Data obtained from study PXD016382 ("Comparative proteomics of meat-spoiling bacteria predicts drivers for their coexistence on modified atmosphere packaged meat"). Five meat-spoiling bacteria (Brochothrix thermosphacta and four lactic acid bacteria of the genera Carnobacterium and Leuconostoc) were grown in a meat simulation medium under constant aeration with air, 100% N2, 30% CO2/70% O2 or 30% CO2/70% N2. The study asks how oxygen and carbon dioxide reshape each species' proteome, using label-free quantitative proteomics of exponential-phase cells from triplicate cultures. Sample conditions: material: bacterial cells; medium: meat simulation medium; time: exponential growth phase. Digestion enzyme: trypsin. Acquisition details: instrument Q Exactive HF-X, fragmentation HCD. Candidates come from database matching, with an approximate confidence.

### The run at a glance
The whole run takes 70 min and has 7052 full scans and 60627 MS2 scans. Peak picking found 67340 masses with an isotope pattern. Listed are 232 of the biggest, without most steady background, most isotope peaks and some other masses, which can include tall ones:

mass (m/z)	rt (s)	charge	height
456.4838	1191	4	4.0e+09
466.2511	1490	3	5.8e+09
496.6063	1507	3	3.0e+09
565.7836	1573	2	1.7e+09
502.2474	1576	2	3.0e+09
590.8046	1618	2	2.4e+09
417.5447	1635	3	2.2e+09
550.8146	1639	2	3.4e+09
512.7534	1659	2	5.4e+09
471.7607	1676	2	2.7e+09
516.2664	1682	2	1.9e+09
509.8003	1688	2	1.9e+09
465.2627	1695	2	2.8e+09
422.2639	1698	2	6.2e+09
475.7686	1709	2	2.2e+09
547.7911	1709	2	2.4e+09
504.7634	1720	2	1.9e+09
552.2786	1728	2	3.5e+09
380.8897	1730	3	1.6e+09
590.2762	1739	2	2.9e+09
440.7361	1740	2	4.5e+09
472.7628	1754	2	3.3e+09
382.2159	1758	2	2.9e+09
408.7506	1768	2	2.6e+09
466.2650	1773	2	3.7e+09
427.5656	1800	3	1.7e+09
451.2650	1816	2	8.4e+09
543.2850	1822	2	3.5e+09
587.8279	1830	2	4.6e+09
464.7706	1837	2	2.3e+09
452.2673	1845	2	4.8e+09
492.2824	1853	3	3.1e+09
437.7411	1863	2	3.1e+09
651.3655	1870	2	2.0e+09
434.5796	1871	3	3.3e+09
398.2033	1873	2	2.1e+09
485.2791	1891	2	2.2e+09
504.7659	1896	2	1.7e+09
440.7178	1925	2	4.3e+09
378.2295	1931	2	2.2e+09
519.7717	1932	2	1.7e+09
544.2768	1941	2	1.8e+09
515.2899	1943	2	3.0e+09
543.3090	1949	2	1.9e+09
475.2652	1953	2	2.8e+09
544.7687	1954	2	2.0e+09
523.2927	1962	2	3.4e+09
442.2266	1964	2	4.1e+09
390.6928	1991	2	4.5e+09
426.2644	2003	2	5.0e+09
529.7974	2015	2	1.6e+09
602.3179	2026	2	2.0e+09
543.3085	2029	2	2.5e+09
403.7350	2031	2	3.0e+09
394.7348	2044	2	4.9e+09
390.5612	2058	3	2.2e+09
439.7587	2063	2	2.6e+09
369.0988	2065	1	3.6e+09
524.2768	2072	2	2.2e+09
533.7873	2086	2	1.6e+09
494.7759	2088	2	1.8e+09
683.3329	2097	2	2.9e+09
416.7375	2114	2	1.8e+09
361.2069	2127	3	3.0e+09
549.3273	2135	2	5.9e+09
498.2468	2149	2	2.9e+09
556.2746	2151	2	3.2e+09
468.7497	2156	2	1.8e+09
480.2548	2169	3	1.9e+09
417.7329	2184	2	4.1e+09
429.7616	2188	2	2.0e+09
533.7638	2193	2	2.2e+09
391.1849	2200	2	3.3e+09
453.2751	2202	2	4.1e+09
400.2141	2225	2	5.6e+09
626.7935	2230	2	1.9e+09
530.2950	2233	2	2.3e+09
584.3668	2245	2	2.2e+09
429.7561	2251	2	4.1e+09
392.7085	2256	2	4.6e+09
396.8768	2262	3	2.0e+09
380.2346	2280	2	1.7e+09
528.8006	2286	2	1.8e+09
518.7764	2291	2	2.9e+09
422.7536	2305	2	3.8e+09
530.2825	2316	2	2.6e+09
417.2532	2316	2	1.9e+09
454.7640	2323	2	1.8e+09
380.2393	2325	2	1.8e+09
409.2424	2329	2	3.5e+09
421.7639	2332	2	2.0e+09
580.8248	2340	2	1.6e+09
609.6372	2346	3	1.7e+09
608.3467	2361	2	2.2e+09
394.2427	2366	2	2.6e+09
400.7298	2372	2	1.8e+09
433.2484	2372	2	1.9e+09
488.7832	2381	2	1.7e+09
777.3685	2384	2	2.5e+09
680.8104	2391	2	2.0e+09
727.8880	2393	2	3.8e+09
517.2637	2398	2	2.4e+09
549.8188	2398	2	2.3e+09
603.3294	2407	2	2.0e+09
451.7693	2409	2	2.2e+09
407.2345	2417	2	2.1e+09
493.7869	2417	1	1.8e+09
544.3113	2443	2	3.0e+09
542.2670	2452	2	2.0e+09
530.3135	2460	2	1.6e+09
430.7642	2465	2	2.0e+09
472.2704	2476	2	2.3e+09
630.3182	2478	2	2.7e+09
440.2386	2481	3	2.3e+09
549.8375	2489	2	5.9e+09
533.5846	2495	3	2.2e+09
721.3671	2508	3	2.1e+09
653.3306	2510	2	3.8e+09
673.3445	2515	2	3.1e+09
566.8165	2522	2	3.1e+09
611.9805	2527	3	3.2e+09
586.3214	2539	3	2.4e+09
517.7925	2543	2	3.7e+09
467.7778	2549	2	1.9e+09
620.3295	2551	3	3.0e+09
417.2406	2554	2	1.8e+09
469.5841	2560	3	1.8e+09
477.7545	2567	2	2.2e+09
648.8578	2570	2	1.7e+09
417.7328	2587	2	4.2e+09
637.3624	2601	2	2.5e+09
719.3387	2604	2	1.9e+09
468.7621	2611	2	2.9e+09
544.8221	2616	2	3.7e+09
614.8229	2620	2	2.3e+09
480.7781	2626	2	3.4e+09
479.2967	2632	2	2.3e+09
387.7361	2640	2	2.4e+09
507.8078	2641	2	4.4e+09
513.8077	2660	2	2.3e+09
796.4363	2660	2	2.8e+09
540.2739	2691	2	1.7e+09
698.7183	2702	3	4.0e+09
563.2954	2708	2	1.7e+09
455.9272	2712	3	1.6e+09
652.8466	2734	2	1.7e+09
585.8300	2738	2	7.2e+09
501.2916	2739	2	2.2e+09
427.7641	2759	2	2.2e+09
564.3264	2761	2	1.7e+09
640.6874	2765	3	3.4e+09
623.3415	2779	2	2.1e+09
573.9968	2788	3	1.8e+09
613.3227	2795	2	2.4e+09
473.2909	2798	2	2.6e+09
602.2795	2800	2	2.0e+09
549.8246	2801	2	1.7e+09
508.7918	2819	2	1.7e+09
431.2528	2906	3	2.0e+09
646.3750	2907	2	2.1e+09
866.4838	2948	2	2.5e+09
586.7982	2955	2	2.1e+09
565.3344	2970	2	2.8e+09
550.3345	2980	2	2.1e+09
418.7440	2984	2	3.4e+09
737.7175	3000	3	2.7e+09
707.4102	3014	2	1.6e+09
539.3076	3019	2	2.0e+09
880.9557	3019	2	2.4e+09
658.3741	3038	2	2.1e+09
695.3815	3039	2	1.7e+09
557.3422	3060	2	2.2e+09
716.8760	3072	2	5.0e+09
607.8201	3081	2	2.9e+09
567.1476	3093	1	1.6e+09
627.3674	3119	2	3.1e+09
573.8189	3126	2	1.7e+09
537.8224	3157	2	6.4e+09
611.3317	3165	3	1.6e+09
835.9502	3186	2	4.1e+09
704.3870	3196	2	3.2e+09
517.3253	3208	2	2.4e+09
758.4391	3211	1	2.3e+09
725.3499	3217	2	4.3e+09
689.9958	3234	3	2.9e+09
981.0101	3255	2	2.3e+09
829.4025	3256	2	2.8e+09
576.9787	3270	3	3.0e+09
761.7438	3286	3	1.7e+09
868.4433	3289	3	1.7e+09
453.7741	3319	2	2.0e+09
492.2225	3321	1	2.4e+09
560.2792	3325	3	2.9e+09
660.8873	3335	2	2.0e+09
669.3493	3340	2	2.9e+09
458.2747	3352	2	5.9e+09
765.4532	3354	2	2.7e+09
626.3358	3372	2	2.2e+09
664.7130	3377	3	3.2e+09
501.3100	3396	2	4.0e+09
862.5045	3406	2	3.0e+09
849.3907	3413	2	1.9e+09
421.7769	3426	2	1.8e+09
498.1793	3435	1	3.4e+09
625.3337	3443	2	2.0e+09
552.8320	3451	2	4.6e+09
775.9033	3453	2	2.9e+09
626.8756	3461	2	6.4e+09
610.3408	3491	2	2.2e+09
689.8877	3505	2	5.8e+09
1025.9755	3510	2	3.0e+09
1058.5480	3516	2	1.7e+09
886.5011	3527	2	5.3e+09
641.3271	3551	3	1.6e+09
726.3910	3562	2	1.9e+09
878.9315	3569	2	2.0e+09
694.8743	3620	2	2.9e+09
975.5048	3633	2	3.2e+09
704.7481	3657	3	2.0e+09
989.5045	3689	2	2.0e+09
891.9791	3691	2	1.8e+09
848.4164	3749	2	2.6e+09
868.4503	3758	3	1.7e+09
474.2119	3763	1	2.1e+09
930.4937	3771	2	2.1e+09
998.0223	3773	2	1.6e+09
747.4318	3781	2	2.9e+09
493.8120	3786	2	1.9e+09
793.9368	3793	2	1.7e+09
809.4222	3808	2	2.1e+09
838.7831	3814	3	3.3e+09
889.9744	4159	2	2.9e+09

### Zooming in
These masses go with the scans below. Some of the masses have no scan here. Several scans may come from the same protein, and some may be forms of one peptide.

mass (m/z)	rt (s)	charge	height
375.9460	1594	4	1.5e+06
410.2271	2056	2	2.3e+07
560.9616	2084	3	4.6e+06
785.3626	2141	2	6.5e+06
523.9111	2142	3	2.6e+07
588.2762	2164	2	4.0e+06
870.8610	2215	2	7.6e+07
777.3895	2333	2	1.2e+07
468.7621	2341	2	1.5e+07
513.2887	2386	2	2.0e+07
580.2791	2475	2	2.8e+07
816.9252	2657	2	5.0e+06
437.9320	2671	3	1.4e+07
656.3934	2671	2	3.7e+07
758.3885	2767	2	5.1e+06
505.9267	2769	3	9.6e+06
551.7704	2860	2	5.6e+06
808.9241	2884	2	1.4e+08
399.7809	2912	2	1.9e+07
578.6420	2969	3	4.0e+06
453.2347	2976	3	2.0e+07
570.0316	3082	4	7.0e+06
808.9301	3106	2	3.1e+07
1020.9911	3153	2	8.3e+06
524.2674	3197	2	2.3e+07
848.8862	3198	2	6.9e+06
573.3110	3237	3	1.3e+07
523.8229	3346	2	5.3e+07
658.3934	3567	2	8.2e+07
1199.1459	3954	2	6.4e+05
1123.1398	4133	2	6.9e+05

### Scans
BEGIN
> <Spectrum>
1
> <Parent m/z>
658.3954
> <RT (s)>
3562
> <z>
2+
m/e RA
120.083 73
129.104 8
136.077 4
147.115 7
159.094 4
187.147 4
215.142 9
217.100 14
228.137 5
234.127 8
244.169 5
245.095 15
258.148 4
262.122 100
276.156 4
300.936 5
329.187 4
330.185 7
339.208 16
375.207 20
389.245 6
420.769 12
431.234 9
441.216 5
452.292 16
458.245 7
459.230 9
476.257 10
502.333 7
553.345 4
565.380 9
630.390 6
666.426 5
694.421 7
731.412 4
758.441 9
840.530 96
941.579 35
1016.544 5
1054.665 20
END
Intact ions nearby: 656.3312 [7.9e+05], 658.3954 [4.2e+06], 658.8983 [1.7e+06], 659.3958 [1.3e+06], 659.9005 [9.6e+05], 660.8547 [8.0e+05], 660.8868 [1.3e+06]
Annotated peaks:
147.115	y(1) +K
276.156	y(2) +E
389.245	y(3) +I
502.333	y(4) +I
630.390	y(5) +Q
840.530	y(7) +PL
420.769	y(7)(2+)
941.579	y(8) +T
1054.665	y(9) +L
262.122	b(2) +FN
375.207	b(3) +L
476.257	b(4) +T
129.104	y(1)-18
258.148	y(2)-18
245.095	b(2)-17
458.245	b(4)-18
459.230	b(4)-17
234.127	a(2)
187.147	LT-28 internal
215.142	LT internal
228.137	NL internal
329.187	NLT internal
339.208	PLQ internal
452.292	PLQI internal
565.380	PLQII internal
694.421	PLQIIE internal
120.083	imm. F
Possible sequences:
1. FNLTPLQIIEK, near certain
Protein: DNA polymerase I (polA, A0AB35FX16)

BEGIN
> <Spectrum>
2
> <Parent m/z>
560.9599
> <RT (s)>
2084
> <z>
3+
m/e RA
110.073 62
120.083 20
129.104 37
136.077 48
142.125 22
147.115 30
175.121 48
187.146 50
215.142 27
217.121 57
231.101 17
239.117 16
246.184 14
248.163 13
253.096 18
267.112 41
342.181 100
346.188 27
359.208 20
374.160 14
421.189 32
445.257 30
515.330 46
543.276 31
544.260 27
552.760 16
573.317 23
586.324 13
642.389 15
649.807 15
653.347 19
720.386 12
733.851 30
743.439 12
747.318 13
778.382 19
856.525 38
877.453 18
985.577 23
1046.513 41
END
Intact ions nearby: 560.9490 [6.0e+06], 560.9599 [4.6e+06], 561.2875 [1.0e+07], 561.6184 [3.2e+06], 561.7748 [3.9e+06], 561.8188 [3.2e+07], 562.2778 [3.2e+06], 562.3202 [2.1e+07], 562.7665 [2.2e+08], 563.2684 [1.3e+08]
Annotated peaks:
147.115	y(1) +K
248.163	y(2) +T
586.324	b(6)
136.077	imm. Y
Possible sequences:
1. KALTGDTSDNYPGITK, toss-up
Protein: DNA polymerase I (polA, A0AB35FX16), if the peptide is right

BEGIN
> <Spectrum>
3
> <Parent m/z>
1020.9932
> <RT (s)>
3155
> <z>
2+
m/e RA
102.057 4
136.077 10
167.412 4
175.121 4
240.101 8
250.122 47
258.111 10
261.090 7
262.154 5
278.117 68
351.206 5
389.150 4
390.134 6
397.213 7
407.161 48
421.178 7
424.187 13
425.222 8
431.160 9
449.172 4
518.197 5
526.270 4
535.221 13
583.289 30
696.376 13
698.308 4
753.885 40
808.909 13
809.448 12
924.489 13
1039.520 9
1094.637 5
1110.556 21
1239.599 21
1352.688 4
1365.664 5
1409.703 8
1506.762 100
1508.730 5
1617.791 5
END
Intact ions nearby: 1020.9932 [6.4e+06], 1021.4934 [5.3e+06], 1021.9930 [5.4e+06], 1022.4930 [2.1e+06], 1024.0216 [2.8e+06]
Annotated peaks:
175.121	y(1) +R
262.154	y(2) +S
425.222	y(3) +Y
526.270	y(4) +T
583.289	y(5) +G
696.376	y(6) +I
924.489	y(8) +DI
1039.520	y(9) +D
1110.556	y(10) +A
1239.599	y(11) +E
1352.688	y(12) +L
1409.703	y(13) +G
1506.762	y(14) +P
753.885	y(14)(2+)
278.117	b(2) +NY
407.161	b(3) +E
535.221	b(4) +Q
1617.791	y(15)-17
808.909	y(15)-18(2+)
261.090	b(2)-17
389.150	b(3)-18
390.134	b(3)-17
518.197	b(4)-17
250.122	a(2)
240.101	EQ-18 internal
258.111	EQ internal
397.213	PGLE internal
421.178	YEQ internal
102.057	imm. E
136.077	imm. Y
Possible sequences:
1. NYEQPGLEADDIIGTYSR, near certain
Protein: DNA polymerase I (polA, A0AB35FX16)

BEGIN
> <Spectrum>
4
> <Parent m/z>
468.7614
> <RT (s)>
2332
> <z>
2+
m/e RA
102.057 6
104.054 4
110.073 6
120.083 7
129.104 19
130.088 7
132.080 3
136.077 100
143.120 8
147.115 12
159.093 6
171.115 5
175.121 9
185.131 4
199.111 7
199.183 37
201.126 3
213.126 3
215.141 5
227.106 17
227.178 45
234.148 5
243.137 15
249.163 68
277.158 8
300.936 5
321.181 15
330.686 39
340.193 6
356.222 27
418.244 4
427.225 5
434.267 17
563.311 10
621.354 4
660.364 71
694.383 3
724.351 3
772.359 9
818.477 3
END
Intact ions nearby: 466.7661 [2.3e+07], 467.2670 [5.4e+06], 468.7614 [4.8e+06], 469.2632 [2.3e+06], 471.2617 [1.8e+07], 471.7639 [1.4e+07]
Annotated peaks:
147.115	y(1) +K
234.148	y(2) +S
321.181	y(3) +S
434.267	y(4) +I
563.311	y(5) +E
660.364	y(6) +P
330.686	y(6)(2+)
277.158	b(2) +YL
129.104	y(1)-18
130.088	y(1)-17
249.163	a(2)
199.111	PE-28 internal
201.126	IS internal
215.141	EI-28 internal
227.106	PE internal
243.137	EI internal
340.193	LPE internal
427.225	PEIS internal
102.057	imm. E
136.077	imm. Y
Possible sequences:
1. YLPEISSK, near certain
Protein: DNA polymerase I (polA, A0AB35FX16)

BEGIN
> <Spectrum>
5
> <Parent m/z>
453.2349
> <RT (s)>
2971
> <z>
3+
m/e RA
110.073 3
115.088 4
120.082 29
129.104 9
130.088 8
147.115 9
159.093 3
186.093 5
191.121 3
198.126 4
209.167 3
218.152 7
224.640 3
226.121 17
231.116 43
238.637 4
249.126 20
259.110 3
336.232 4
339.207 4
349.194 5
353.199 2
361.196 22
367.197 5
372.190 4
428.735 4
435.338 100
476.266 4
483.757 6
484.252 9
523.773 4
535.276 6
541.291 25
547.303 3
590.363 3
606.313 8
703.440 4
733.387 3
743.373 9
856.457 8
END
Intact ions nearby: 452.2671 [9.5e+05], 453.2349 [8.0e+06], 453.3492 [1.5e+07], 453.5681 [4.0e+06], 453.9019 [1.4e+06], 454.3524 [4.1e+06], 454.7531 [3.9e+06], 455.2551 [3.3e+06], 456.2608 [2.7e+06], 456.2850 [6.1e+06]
Annotated peaks:
147.115	y(1) +K
218.152	y(2) +A
349.194	y(3) +M
535.276	y(4) +W
606.313	y(5) +A
743.373	y(6) +H
372.190	y(6)(2+)
856.457	y(7) +I
428.735	y(7)(2+)
541.291	y(9)(2+) +PQ
361.196	y(9)(3+)
129.104	y(1)-18
130.088	y(1)-17
484.252	y(8)-17(2+)
259.110	b(2)-18
249.126	a(2)
339.207	PQI internal
476.266	PQIH internal
547.303	PQIHA internal
733.387	PQIHAW internal
110.073	imm. H
120.082	imm. F
159.093	imm. W
Possible sequences:
1. EFPQIHAWMAK, near certain
Protein: DNA polymerase I (polA, A0AB35FX16)

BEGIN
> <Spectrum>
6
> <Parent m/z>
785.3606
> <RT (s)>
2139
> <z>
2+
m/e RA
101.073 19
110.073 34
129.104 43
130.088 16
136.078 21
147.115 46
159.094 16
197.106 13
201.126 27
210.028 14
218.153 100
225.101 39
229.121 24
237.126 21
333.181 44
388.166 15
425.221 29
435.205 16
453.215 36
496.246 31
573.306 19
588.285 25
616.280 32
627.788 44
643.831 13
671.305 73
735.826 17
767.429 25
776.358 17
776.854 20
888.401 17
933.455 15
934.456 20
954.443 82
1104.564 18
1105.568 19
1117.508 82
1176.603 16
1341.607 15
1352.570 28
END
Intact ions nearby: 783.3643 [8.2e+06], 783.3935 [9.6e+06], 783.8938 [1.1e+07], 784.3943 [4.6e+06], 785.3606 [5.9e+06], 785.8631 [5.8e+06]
Annotated peaks:
147.115	y(1) +K
218.153	y(2) +A
333.181	y(3) +D
496.246	y(4) +Y
954.443	y(8)
1117.508	y(9) +Y
627.788	y(10)(2+) +H
1341.607	y(11) +S
671.305	y(11)(2+)
735.826	y(12)(2+) +E
229.121	b(2) +VE
453.215	b(4) +SH
616.280	b(5) +Y
888.401	b(8) +GNT
1352.570	b(11) +WYD
129.104	y(1)-18
130.088	y(1)-17
435.205	b(4)-18
201.126	a(2)
425.221	a(4)
588.285	a(5)
776.358	p-18(2+)
776.854	p-17(2+)
197.106	SH-28 internal
225.101	SH internal
388.166	SHY internal
110.073	imm. H
136.078	imm. Y
159.094	imm. W
Possible sequences:
1. VESHYGNTWYDAK, near certain
Protein: DNA polymerase I (polA, A0AB35FX16)

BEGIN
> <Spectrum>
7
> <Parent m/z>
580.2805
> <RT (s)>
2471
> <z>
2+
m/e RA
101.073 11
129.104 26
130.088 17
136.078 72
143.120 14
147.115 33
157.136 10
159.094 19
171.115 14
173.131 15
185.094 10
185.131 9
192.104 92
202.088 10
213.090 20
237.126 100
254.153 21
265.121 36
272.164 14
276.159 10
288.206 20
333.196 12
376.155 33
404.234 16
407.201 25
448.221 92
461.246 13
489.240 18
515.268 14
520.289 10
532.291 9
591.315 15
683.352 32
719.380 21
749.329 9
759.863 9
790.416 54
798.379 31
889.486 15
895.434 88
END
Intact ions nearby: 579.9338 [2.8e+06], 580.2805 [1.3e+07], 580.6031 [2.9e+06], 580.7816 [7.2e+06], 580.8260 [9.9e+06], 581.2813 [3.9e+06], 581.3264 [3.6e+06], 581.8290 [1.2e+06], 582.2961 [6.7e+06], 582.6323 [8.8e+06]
Annotated peaks:
147.115	y(1) +K
276.159	y(2) +E
407.201	y(3) +M
520.289	y(4) +I
683.352	y(5) +Y
798.379	y(6) +D
895.434	y(7) +P
448.221	y(7)(2+)
265.121	b(2) +YT
129.104	y(1)-18
130.088	y(1)-17
237.126	a(2)
185.094	PD-28 internal
213.090	PD internal
376.155	PDY internal
489.240	PDYI internal
749.329	PDYIME internal
136.078	imm. Y
Possible sequences:
1. YTPDYIMEK, near certain
Protein: DNA polymerase I (polA, A0AB35FX16)
Likely co-fragmented peptide: GLTVAQSTDLR, charge 2, m/z 580.82; its peaks: b(2) 171.115, b(3) 272.164, y(2) 288.206, y(5) 591.315, y(6) 719.380, y(7) 790.416, y(8) 889.486

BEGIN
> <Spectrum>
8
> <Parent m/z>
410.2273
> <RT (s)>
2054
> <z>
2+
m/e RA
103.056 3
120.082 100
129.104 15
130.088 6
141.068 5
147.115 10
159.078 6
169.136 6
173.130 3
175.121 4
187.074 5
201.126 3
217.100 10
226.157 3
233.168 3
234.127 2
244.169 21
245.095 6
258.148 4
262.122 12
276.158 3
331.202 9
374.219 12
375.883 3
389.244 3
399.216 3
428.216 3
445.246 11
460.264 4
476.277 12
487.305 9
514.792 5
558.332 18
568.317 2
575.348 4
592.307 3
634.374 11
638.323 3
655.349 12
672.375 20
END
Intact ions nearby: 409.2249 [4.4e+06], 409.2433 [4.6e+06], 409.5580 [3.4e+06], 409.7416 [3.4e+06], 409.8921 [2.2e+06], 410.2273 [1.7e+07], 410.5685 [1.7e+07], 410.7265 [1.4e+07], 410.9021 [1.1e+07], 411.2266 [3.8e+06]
Annotated peaks:
147.115	y(1) +K
244.169	y(2) +P
331.202	y(3) +S
445.246	y(4) +N
558.332	y(5) +I
672.375	y(6) +N
262.122	b(2) +FN
129.104	y(1)-18
130.088	y(1)-17
226.157	y(2)-18
428.216	y(4)-17
655.349	y(6)-17
245.095	b(2)-17
234.127	a(2)
120.082	imm. F
Possible sequences:
1. FNINSPK, near certain
Protein: DNA polymerase I (polA, A0AB35FX16)

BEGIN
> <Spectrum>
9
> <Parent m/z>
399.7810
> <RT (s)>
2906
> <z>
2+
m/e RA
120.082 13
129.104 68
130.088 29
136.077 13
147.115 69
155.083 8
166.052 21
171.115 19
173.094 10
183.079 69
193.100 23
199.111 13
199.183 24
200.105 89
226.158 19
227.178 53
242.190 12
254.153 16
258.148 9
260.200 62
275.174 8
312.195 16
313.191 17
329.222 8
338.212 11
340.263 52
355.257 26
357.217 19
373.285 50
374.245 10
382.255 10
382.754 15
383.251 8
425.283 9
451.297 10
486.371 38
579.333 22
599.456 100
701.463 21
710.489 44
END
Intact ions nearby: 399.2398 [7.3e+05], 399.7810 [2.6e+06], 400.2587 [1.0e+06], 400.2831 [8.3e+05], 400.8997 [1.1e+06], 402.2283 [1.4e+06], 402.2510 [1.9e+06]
Annotated peaks:
147.115	y(1) +K
260.200	y(2) +L
373.285	y(3) +L
486.371	y(4) +I
599.456	y(5) +L
200.105	b(2) +AQ
313.191	b(3) +L
129.104	y(1)-18
130.088	y(1)-17
242.190	y(2)-18
710.489	y(6)-17
183.079	b(2)-17
199.183	LI-28 internal
227.178	LI internal
340.263	LIL internal
Possible sequences:
1. AQLILLK, near certain
Protein: DNA polymerase I (polA, A0AB35FX16)

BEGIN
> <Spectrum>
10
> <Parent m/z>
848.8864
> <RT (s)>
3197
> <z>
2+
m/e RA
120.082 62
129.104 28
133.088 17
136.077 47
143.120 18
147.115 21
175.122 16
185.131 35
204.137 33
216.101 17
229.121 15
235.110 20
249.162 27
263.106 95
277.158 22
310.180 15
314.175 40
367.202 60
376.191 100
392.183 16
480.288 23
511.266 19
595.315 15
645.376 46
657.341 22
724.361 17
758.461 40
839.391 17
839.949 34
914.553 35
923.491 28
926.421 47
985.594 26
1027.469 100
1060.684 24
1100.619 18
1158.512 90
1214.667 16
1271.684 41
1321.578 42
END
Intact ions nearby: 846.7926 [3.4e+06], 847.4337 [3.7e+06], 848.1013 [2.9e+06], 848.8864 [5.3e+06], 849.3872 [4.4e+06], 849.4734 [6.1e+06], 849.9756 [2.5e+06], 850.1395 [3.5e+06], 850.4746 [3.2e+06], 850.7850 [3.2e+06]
Annotated peaks:
147.115	y(1) +K
204.137	y(2) +G
367.202	y(3) +Y
480.288	y(4) +I
595.315	y(5) +D
724.361	y(6) +E
839.391	y(7) +D
926.421	y(8) +S
1027.469	y(9) +T
1158.512	y(10) +M
1321.578	y(11) +Y
263.106	b(2) +FD
376.191	b(3) +L
129.104	y(1)-18
235.110	a(2)
229.121	DL internal
249.162	LY-28 internal
277.158	LY internal
120.082	imm. F
136.077	imm. Y
Possible sequences:
1. FDLYMTSDEDIYGK, near certain
Protein: DNA polymerase I (polA, A0AB35FX16)
Likely co-fragmented peptide: LAELGNDAGVIGAASLAR, charge 2, m/z 849.47; its peaks: y(1) 175.122, b(2) 185.131, b(3) 314.175, y(7) 645.376, y(8) 758.461, y(10) 914.553, y(11) 985.594, y(12) 1100.619, y(13) 1214.667, y(14) 1271.684

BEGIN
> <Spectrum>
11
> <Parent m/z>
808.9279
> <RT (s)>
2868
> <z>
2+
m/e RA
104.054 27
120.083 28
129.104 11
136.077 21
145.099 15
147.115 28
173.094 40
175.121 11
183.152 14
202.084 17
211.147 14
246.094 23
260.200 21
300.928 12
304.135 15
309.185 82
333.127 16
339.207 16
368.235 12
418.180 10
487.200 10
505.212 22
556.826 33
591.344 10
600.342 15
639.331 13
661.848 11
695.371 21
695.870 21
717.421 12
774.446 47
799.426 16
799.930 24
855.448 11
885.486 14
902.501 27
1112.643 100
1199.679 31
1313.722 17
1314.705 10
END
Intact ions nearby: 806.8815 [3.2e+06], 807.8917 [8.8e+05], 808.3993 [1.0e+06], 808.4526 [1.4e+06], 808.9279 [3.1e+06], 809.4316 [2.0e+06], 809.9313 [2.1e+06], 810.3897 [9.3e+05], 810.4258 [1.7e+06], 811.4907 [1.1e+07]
Annotated peaks:
147.115	y(1) +K
260.200	y(2) +I
717.421	y(7)
774.446	y(8) +G
902.501	y(9) +Q
1112.643	y(11) +PI
556.826	y(11)(2+)
1199.679	y(12) +S
600.342	y(12)(2+)
1313.722	y(13) +N
173.094	b(2) +TA
304.135	b(3) +M
418.180	b(4) +N
505.212	b(5) +S
129.104	y(1)-18
885.486	y(9)-17
487.200	b(5)-18
145.099	a(2)
799.930	p-18(2+)
183.152	PI-28 internal
202.084	NS internal
211.147	PI internal
246.094	MN internal
333.127	MNS internal
339.207	PIQ internal
104.054	imm. M
Possible sequences:
1. TAMNSPIQGSAADIIK, near certain
Protein: DNA polymerase I (polA, A0AB35FX16)

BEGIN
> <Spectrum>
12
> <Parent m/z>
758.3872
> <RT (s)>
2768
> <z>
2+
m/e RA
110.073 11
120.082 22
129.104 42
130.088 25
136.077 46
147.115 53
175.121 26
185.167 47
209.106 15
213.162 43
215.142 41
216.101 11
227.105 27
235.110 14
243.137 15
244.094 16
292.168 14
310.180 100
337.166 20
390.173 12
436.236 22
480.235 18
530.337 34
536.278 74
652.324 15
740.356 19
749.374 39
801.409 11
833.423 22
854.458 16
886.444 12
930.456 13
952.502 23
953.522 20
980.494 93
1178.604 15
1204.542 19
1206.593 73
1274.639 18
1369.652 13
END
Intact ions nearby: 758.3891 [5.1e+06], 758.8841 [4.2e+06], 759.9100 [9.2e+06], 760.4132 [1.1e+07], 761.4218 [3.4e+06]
Annotated peaks:
147.115	y(1) +K
310.180	y(2) +Y
536.278	y(4) +PE
833.423	b(7)
980.494	b(8) +F
1206.593	b(10) +PE
1369.652	b(11) +Y
129.104	y(1)-18
130.088	y(1)-17
292.168	y(2)-18
952.502	a(8)
1178.604	a(10)
749.374	p-18(2+)
215.142	EL-28 internal
227.105	PE internal
243.137	EL internal
390.173	PEY internal
120.082	imm. F
136.077	imm. Y
Possible sequences:
1. ETFRGELFPEYK, very likely
Protein: DNA polymerase I (polA, A0AB35FX16)

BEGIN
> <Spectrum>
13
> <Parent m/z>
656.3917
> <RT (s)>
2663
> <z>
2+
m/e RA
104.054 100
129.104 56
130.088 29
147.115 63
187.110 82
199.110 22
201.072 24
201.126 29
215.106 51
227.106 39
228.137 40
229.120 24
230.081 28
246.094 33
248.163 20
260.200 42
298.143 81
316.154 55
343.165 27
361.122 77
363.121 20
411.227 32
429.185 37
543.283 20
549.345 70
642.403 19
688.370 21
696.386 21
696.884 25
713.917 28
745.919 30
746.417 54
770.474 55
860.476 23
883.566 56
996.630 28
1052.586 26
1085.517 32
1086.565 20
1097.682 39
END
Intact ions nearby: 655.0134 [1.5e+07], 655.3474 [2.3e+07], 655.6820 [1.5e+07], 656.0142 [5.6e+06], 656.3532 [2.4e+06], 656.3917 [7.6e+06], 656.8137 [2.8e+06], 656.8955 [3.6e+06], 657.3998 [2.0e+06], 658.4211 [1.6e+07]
Annotated peaks:
147.115	y(1) +K
260.200	y(2) +L
642.403	y(5) +RPE
996.630	y(8) +LLQ
1097.682	y(9) +T
549.345	y(9)(2+)
215.106	b(2) +DV
316.154	b(3) +T
1052.586	b(9)
129.104	y(1)-18
130.088	y(1)-17
298.143	b(3)-18
411.227	b(4)-18
187.110	a(2)
Possible sequences:
1. DVTLLQRPELK, near certain
Protein: DNA polymerase I (polA, A0AB35FX16)

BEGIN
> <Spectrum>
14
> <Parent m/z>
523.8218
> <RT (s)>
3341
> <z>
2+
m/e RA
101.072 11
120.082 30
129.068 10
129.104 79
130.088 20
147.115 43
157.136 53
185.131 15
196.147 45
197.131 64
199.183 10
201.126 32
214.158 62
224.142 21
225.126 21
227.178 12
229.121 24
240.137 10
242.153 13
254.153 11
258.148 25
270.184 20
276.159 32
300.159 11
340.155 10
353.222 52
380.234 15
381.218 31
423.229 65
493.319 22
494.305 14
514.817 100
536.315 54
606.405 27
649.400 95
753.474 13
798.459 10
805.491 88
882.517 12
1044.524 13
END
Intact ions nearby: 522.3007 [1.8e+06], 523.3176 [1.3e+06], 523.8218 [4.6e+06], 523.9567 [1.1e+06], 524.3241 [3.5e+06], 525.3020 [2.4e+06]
Annotated peaks:
147.115	y(1) +K
276.159	y(2) +E
423.229	y(3) +F
536.315	y(4) +L
649.400	y(5) +L
805.491	y(7) +GV
242.153	b(2) +QL
129.104	y(1)-18
130.088	y(1)-17
258.148	y(2)-18
224.142	b(2)-18
225.126	b(2)-17
380.234	b(4)-18
381.218	b(4)-17
493.319	b(5)-18
494.305	b(5)-17
606.405	b(6)-18
753.474	b(7)-18
882.517	b(8)-18
101.072	a(1)
214.158	a(2)
514.817	p-18(2+)
199.183	LL-28 internal
227.178	LL internal
270.184	LGV internal
120.082	imm. F
Possible sequences:
1. QLGVLLFEK, very likely
2. QLGVILFEK, long shot
The I/L forms fit the peaks equally well.
Protein: DNA polymerase I (polA, A0AB35FX16)

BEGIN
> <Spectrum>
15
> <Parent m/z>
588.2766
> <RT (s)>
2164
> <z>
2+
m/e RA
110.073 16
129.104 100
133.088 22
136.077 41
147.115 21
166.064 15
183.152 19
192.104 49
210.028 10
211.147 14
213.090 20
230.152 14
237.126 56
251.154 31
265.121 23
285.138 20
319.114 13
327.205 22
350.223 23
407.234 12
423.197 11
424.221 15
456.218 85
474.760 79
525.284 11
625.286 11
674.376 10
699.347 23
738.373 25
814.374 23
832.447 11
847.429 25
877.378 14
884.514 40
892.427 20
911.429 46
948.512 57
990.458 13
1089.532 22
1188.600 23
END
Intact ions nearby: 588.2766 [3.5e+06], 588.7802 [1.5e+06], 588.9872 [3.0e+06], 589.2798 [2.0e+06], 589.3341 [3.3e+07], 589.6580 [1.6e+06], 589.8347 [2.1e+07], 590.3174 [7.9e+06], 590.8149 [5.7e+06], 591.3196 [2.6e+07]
Against scan 7, this peptide measures about 15.99 Da heavier. The peaks in common include that scan's b(2) and y(1). Shifted by that mass, divided by the ion's charge: scan 7's y(3) to 423.197, y(5) to 699.347, y(6) to 814.374, y(7) to 911.429, y(7)(2+) to 456.218.
Annotated peaks:
147.115	y(1) +K
423.197	y(3) +M(+15.99)E
699.347	y(5) +YI
814.374	y(6) +D
911.429	y(7) +P
456.218	y(7)(2+)
265.121	b(2) +YT
129.104	y(1)-18
847.429	y(7)-64
424.221	y(7)-64(2+)
237.126	a(2)
136.077	imm. Y
Possible sequences:
1. YTPDYIM(+15.99)EK, near certain
Protein: DNA polymerase I (polA, A0AB35FX16)

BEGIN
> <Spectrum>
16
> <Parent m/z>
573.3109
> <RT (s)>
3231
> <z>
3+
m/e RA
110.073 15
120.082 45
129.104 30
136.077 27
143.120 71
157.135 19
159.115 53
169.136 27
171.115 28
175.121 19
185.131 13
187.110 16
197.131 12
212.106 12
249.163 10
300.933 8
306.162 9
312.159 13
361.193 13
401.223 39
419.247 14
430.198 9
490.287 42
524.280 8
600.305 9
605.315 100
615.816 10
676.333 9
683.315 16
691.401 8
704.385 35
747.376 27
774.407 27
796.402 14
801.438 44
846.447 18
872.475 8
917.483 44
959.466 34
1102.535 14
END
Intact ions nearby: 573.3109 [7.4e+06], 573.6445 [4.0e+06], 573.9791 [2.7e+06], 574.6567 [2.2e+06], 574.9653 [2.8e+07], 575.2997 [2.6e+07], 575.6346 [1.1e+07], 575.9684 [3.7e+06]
Annotated peaks:
175.121	y(1) +R
306.162	y(2) +M
419.247	y(3) +L
490.287	y(4) +A
605.315	y(5) +D
704.385	y(6) +V
801.438	y(7) +P
401.223	y(7)(2+)
872.475	y(8) +A
1102.535	y(10) +DD
615.816	y(11)(2+) +K
774.407	y(14)(2+) +FGL
171.115	b(2) +AV
846.447	b(8)
917.483	b(9) +A
143.120	a(2)
157.135	AL-28 internal
169.136	PV-28 internal
185.131	AL internal
197.131	PV internal
312.159	PVD internal
430.198	KDDA internal
120.082	imm. F
Possible sequences:
1. AVFGLKDDAPVDALMR, near certain
Protein: DNA polymerase I (polA, A0AB35FX16)

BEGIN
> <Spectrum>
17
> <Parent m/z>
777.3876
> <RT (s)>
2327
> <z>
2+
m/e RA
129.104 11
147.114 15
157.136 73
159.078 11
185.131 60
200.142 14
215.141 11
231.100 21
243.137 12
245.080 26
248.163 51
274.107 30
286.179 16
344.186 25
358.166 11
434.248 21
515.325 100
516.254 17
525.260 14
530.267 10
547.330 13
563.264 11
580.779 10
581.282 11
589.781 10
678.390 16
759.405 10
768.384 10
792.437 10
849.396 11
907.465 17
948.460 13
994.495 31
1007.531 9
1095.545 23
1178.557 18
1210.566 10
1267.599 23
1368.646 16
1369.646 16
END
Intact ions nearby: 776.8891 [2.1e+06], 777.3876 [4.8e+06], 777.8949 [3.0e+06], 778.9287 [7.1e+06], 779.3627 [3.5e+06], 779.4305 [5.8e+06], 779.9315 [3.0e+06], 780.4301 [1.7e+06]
Annotated peaks:
147.114	y(1) +K
248.163	y(2) +T
515.325	y(5) +PGI
678.390	y(6) +Y
792.437	y(7) +N
907.465	y(8) +D
994.495	y(9) +S
1095.545	y(10) +T
1210.566	y(11) +D
1267.599	y(12) +G
1368.646	y(13) +T
185.131	b(2) +AL
286.179	b(3) +T
129.104	y(1)-18
157.136	a(2)
159.078	TG internal
215.141	LT internal
274.107	TGD internal
1369.646	y(13) isotope
Possible sequences:
1. ALTGDTSDNYPGITK as its M+1 isotope, near certain
Protein: DNA polymerase I (polA, A0AB35FX16)

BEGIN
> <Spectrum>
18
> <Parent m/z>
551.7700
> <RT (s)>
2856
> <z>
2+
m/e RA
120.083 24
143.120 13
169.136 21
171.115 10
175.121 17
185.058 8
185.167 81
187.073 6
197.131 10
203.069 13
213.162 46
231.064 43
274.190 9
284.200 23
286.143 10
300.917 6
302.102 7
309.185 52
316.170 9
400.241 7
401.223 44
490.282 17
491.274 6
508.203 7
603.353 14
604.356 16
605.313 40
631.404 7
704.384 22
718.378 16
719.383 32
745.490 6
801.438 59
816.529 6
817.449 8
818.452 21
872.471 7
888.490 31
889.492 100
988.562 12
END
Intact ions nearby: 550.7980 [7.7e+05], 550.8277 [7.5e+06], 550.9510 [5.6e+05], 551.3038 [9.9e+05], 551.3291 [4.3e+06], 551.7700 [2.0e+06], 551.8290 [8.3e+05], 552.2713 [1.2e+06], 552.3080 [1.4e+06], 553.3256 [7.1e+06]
Compared with scan 16, the neutral mass is about 615.39 Da lighter. The peaks in common include scan 16's y(1), y(4), y(5), y(6), y(7), y(7)(2+) and y(8). Shifted by that mass: that scan's b(8) to 231.064 (b(2) here), b(9) to 302.102 (b(3) here).
Annotated peaks:
175.121	y(1) +R
490.282	y(4) +ALM
605.313	y(5) +D
704.384	y(6) +V
801.438	y(7) +P
401.223	y(7)(2+)
872.471	y(8) +A
231.064	b(2) +DD
302.102	b(3) +A
203.069	a(2)
286.143	VDA internal
316.170	ALM internal
Possible sequences:
1. DDAPVDALMR, near certain
Protein: DNA polymerase I (polA, A0AB35FX16)
Likely co-fragmented peptide: IVAVDLSEVR, charge 2, m/z 550.82; its peaks: b(2) 213.162, y(2) 274.190, b(3) 284.200, y(5) 603.353, y(6) 718.378, y(7) 817.449, y(8) 888.490

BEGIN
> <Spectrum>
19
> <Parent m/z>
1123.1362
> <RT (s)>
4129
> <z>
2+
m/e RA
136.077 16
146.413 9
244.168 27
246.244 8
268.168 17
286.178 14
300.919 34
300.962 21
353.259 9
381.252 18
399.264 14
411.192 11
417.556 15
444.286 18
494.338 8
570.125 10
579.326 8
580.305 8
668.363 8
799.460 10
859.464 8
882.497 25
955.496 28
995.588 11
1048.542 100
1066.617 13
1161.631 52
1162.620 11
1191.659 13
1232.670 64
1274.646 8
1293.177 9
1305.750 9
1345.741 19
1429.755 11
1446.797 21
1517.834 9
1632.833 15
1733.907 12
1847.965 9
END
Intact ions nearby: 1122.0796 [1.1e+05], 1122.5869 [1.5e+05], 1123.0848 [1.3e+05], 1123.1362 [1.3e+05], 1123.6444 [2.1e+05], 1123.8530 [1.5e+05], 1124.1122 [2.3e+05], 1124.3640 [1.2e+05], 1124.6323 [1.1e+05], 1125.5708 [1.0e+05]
Annotated peaks:
580.305	y(4)
1048.542	y(8)
1161.631	y(9) +L
1232.670	y(10) +A
1345.741	y(11) +L
1446.797	y(12) +T
1517.834	y(13) +A
1632.833	y(14) +D
1733.907	y(15) +T
286.178	b(3) +LAT
399.264	b(4) +I
799.460	b(8)
1429.755	y(12)-17
268.168	b(3)-18
381.252	b(4)-18
494.338	b(5)-18
882.497	b(9)-18
995.588	b(10)-18
1066.617	b(11)-18
136.077	imm. Y
Possible sequences:
1. LATILTDATLALPLEEIEYR, near certain
Protein: DNA polymerase I (polA, A0AB35FX16)

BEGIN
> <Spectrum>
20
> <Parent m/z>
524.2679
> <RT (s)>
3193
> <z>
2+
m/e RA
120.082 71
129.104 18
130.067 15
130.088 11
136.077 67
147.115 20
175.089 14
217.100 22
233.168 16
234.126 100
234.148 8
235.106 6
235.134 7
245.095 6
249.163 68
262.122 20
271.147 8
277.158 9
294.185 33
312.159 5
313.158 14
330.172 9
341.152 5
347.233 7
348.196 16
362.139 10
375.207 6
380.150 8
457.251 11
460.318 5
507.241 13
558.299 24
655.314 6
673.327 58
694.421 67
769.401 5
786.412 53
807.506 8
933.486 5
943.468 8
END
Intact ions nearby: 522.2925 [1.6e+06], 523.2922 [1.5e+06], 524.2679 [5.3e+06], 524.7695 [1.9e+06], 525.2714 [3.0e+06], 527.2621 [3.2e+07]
Annotated peaks:
147.115	y(1) +K
294.185	y(2) +F
457.251	y(3) +Y
558.299	y(4) +T
673.327	y(5) +D
786.412	y(6) +I
933.486	y(7) +F
262.122	b(2) +NF
375.207	b(3) +I
129.104	y(1)-18
130.088	y(1)-17
277.158	y(2)-17
655.314	y(5)-18
245.095	b(2)-17
234.126	a(2)
312.159	IDT-18 internal
330.172	IDT internal
362.139	DTY-18 internal
380.150	DTY internal
120.082	imm. F
136.077	imm. Y
Possible sequences:
1. NFIDTYFK, near certain
Protein: DNA polymerase I (polA, A0AB35FX16)

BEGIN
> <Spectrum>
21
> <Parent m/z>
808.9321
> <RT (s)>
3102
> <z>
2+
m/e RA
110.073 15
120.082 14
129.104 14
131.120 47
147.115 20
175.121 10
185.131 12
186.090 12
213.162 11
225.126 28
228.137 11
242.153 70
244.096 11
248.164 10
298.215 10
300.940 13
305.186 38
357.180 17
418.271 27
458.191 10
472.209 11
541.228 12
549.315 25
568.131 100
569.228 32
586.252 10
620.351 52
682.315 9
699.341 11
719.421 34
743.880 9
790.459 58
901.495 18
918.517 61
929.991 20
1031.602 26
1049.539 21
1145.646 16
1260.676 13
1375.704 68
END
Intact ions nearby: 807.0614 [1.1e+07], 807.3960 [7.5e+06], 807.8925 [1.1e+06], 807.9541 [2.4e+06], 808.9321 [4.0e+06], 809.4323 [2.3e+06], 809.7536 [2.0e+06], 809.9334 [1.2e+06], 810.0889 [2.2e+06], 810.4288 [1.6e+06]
Annotated peaks:
147.115	y(1) +K
248.164	y(2) +T
305.186	y(3) +G
418.271	y(4) +L
549.315	y(5) +M
620.351	y(6) +A
719.421	y(7) +V
790.459	y(8) +A
918.517	y(9) +Q
1031.602	y(10) +L
1145.646	y(11) +N
1260.676	y(12) +D
1375.704	y(13) +D
242.153	b(2) +LQ
357.180	b(3) +D
472.209	b(4) +D
586.252	b(5) +N
699.341	b(6) +L
129.104	y(1)-18
901.495	y(9)-17
225.126	b(2)-17
569.228	b(5)-17
682.315	b(6)-17
228.137	NL internal
244.096	QD internal
458.191	DDNL internal
Possible sequences:
1. LQDDNLQAVAMLGTK, near certain
Protein: DNA polymerase I (polA, A0AB35FX16)

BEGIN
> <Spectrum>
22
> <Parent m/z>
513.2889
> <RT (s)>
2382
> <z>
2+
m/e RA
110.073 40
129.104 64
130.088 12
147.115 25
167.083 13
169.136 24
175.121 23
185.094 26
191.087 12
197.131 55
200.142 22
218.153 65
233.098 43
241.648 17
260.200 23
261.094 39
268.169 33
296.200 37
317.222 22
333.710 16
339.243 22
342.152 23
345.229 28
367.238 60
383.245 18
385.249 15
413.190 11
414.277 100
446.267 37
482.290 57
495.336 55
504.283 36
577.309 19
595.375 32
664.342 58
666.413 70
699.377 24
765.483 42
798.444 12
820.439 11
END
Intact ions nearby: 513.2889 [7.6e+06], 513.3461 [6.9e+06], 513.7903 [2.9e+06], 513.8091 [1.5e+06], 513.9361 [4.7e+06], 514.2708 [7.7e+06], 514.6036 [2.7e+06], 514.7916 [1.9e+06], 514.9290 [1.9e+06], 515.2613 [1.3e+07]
Annotated peaks:
175.121	y(1) +R
345.229	y(3) +GL
482.290	y(4) +H
241.648	y(4)(2+)
595.375	y(5) +L
666.413	y(6) +A
333.710	y(6)(2+)
765.483	y(7) +V
383.245	y(7)(2+)
261.094	b(2) +EM
342.152	b(3)-18
413.190	b(4)-18
233.098	a(2)
504.283	p-18(2+)
110.073	imm. H
Possible sequences:
1. EMVALHGLR, near certain
Protein: DNA polymerase I (polA, A0AB35FX16)

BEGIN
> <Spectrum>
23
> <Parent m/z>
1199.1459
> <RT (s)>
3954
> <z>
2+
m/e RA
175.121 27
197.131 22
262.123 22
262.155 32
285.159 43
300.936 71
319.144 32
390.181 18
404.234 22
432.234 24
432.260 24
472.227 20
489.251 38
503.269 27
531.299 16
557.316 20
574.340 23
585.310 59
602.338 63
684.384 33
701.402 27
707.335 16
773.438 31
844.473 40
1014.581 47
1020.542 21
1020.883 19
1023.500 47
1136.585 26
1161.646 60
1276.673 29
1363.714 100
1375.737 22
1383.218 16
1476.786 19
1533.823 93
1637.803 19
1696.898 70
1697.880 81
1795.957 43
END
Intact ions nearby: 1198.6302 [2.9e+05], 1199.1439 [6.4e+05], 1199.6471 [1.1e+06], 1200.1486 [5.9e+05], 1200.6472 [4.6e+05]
Annotated peaks:
175.121	y(1) +R
262.155	y(2) +S
432.260	y(4) +GI
773.438	y(7) +NNL
844.473	y(8) +A
1014.581	y(10) +GL
1161.646	y(11) +F
1276.673	y(12) +D
1363.714	y(13) +S
1476.786	y(14) +I
1533.823	y(15) +G
1696.898	y(16) +Y
1795.957	y(17) +V
285.159	b(3) +AVN
432.234	b(4) +F
489.251	b(5) +G
602.338	b(6) +I
701.402	b(7) +V
472.227	b(5)-17
585.310	b(6)-17
684.384	b(7)-17
404.234	a(4)
574.340	a(6)
262.123	NF internal
319.144	NFG internal
Possible sequences:
1. AVNFGIVYGISDFGLANNLGISR, near certain
Protein: DNA polymerase I (polA, A0AB35FX16)

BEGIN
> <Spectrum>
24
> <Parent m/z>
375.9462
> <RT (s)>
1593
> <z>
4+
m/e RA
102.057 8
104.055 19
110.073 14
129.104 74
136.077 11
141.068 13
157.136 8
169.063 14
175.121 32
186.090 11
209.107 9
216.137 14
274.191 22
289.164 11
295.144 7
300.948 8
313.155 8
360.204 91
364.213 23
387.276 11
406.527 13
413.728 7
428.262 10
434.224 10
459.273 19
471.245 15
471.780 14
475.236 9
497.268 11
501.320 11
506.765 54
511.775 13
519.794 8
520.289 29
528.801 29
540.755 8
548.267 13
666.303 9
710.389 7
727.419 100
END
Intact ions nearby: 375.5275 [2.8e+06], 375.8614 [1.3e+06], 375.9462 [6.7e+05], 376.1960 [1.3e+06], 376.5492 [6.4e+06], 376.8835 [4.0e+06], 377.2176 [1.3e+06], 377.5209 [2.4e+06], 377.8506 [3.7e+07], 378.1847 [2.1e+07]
Annotated peaks:
175.121	y(1) +R
434.224	y(3) +MQ
548.267	y(4) +N
475.236	y(8)(2+)
540.755	y(9)(2+) +M
406.527	y(10)(3+) +H
104.055	imm. M
110.073	imm. H
Possible sequences:
1. VLAHMTGDKNMQR, very likely
Protein: DNA polymerase I (polA, A0AB35FX16)

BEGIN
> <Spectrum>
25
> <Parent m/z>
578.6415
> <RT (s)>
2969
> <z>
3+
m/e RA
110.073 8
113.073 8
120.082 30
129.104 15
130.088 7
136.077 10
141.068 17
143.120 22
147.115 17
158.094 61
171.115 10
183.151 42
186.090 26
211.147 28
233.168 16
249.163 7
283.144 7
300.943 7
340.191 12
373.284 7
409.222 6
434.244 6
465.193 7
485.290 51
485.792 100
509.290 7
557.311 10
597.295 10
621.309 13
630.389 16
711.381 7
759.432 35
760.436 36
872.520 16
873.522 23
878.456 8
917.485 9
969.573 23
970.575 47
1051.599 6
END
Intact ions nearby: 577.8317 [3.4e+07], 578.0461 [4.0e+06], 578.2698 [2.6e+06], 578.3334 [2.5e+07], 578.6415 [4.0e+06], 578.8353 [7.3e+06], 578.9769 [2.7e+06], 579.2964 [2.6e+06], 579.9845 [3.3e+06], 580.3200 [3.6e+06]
Compared with scan 16, the neutral mass is about 15.99 Da heavier. The peaks in common include scan 16's b(2) and b(9). Moved by the same mass, divided by the ion's charge: scan 16's y(5) to 621.309, y(7)(2+) to 409.222.
Annotated peaks:
621.309	y(5)
409.222	y(7)(2+) +PV
171.115	b(2) +AV
917.485	b(9)
557.311	b(11)(2+) +PV
158.094	y(1)-17
143.120	a(2)
120.082	imm. F
Possible sequences:
1. AVFGLKDDAPVDALM(+15.99)R, toss-up
Protein: DNA polymerase I (polA, A0AB35FX16), if the peptide is right
Likely co-fragmented peptide: NAPLEAADLIK, charge 2, m/z 577.83; its peaks: y(1) 147.115, b(2) 186.090, b(3) 283.144, y(3) 373.284, y(6) 630.389, y(7) 759.432, y(8) 872.520, y(9) 969.573

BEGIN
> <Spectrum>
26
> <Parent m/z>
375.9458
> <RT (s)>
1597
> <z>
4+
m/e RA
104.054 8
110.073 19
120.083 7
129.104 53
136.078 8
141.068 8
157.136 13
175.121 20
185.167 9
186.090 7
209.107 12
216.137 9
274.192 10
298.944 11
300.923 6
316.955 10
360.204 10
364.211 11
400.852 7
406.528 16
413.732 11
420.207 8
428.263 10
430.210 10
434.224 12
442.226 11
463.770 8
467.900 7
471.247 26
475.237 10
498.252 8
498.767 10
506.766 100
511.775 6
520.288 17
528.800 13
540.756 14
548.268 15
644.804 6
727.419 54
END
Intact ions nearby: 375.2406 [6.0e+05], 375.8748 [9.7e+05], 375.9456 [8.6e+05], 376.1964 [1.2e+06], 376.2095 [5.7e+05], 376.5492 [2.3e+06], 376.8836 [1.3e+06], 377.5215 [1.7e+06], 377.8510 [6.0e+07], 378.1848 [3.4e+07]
Same precursor as scan 24 and at about the same time. Shared peaks include scan 24's y(1), y(3), y(4), y(8)(2+), y(9)(2+) and y(10)(3+).
Annotated peaks:
175.121	y(1) +R
434.224	y(3) +MQ
548.268	y(4) +N
475.237	y(8)(2+)
540.756	y(9)(2+) +M
406.528	y(10)(3+) +H
644.804	y(11)(2+) +A
430.210	y(11)(3+)
467.900	y(12)(3+) +L
185.167	a(2)
104.054	imm. M
110.073	imm. H
Possible sequences:
1. VLAHMTGDKNMQR, near certain
Protein: DNA polymerase I (polA, A0AB35FX16)

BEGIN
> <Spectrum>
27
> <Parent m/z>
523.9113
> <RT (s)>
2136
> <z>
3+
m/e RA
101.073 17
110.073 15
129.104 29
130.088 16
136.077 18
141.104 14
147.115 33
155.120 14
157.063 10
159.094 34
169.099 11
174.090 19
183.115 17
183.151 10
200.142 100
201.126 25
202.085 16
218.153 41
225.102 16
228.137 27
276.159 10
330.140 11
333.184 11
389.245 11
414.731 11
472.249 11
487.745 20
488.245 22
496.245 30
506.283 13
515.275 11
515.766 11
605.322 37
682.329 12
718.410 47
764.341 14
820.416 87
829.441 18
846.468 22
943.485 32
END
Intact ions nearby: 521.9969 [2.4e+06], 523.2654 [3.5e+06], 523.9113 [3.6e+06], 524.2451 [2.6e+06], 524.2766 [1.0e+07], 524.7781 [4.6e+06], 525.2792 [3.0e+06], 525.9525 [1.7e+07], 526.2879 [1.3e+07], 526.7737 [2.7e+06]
The same neutral mass as scan 6, at another charge and at about the same time. Shared peaks include scan 6's y(1), y(2) and y(4).
Annotated peaks:
147.115	y(1) +K
218.153	y(2) +A
496.245	y(4) +YD
682.329	y(5) +W
129.104	y(1)-18
130.088	y(1)-17
201.126	a(2)
110.073	imm. H
136.077	imm. Y
159.094	imm. W
Possible sequences:
1. VESHYGNTWYDAK, very likely
Protein: DNA polymerase I (polA, A0AB35FX16)

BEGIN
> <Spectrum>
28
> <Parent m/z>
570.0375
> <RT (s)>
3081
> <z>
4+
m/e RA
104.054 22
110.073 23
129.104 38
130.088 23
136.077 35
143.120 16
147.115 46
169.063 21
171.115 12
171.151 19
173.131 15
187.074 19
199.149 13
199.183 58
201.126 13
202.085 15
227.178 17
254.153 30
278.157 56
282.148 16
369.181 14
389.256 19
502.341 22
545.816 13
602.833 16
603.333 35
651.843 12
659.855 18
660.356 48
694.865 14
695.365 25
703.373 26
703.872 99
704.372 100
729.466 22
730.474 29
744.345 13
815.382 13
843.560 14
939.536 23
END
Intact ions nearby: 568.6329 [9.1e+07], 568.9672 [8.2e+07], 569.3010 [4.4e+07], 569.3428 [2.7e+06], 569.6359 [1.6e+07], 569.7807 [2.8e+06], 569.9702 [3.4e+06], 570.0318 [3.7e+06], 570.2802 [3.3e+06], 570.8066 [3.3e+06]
Annotated peaks:
147.115	y(1) +K
278.157	y(2) +M
744.345	y(6)
815.382	y(7) +A
227.178	b(2) +LL
129.104	y(1)-18
130.088	y(1)-17
199.183	a(2)
104.054	imm. M
110.073	imm. H
136.077	imm. Y
Possible sequences:
1. LLAEYHDIDNLYAHVDDMK as its M+2 isotope, very likely
Protein: DNA polymerase I (polA, A0AB35FX16)

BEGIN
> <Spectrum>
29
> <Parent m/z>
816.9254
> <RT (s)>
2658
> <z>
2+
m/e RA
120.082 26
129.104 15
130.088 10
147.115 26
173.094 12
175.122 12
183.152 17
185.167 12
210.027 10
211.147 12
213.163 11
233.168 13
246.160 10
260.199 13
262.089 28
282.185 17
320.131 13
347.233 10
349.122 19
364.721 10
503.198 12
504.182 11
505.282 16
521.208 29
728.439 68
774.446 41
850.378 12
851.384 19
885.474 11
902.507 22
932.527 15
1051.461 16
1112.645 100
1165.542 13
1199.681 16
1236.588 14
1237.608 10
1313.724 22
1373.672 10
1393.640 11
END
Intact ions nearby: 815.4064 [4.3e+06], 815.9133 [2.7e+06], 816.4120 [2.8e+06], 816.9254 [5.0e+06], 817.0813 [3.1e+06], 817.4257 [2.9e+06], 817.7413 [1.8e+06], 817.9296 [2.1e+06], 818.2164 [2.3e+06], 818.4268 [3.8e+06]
Relative to scan 11, this peptide measures about 15.99 Da heavier. The peaks in common include scan 11's b(2), y(1), y(2), y(8), y(9), y(11), y(12) and y(13). Moved by the same mass: scan 11's b(3) to 320.131, b(5) to 521.208.
Annotated peaks:
147.115	y(1) +K
260.199	y(2) +I
774.446	y(8)
902.507	y(9) +Q
1112.645	y(11) +PI
1199.681	y(12) +S
1313.724	y(13) +N
173.094	b(2) +TA
320.131	b(3) +M(+15.99)
521.208	b(5) +NS
129.104	y(1)-18
130.088	y(1)-17
885.474	y(9)-17
503.198	b(5)-18
504.182	b(5)-17
183.152	PI-28 internal
211.147	PI internal
262.089	M(+15.99)N internal
349.122	M(+15.99)NS internal
Possible sequences:
1. TAM(+15.99)NSPIQGSAADIIK, near certain
Protein: DNA polymerase I (polA, A0AB35FX16)

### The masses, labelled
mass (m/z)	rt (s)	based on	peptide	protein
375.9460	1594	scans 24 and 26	VLAHMTGDKNMQR	polA
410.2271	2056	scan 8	FNINSPK	polA
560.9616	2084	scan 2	KALTGDTSDNYPGITK (uncertain)	polA, if the peptide is right
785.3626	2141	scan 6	VESHYGNTWYDAK	polA
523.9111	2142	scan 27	VESHYGNTWYDAK	polA
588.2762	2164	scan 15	YTPDYIM(+15.99)EK	polA
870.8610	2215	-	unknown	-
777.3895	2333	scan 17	ALTGDTSDNYPGITK as its M+1 isotope	polA
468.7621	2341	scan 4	YLPEISSK	polA
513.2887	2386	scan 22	EMVALHGLR	polA
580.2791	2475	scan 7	YTPDYIMEK	polA
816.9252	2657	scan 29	TAM(+15.99)NSPIQGSAADIIK	polA
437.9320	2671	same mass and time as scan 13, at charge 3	DVTLLQRPELK	polA
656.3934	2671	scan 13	DVTLLQRPELK	polA
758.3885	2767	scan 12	ETFRGELFPEYK	polA
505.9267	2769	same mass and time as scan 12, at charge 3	ETFRGELFPEYK	polA
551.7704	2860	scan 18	DDAPVDALMR	polA
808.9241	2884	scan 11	TAMNSPIQGSAADIIK	polA
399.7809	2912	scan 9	AQLILLK	polA
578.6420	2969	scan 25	AVFGLKDDAPVDALM(+15.99)R (uncertain)	polA, if the peptide is right
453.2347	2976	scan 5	EFPQIHAWMAK	polA
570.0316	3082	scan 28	LLAEYHDIDNLYAHVDDMK as its M+2 isotope	polA
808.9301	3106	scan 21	LQDDNLQAVAMLGTK	polA
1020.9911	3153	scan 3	NYEQPGLEADDIIGTYSR	polA
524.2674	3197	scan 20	NFIDTYFK	polA
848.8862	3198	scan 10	FDLYMTSDEDIYGK	polA
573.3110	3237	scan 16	AVFGLKDDAPVDALMR	polA
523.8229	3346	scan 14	QLGVLLFEK	polA
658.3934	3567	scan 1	FNLTPLQIIEK	polA
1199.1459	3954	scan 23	AVNFGIVYGISDFGLANNLGISR	polA
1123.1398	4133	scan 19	LATILTDATLALPLEEIEYR	polA

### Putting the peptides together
- Scans 1, 3, 4, 5, 6, 7, 8, 9, 10, 11, 12, 13, 14, 15, 16, 17, 18, 19, 20, 21, 22, 23, 24, 26, 27, 28 and 29: 23 peptides of DNA polymerase I (polA, A0AB35FX16). These scans cover residues 69-80, 99-125, 166-185, 187-201, 210-228, 249-268, 316-330, 364-374, 391-397, 433-446, 542-557, 677-689, 704-719, 724-746, 751-769, 789-796, 807-822 and 881-893 of its 893 residues. Scans 2 and 25 may belong here too.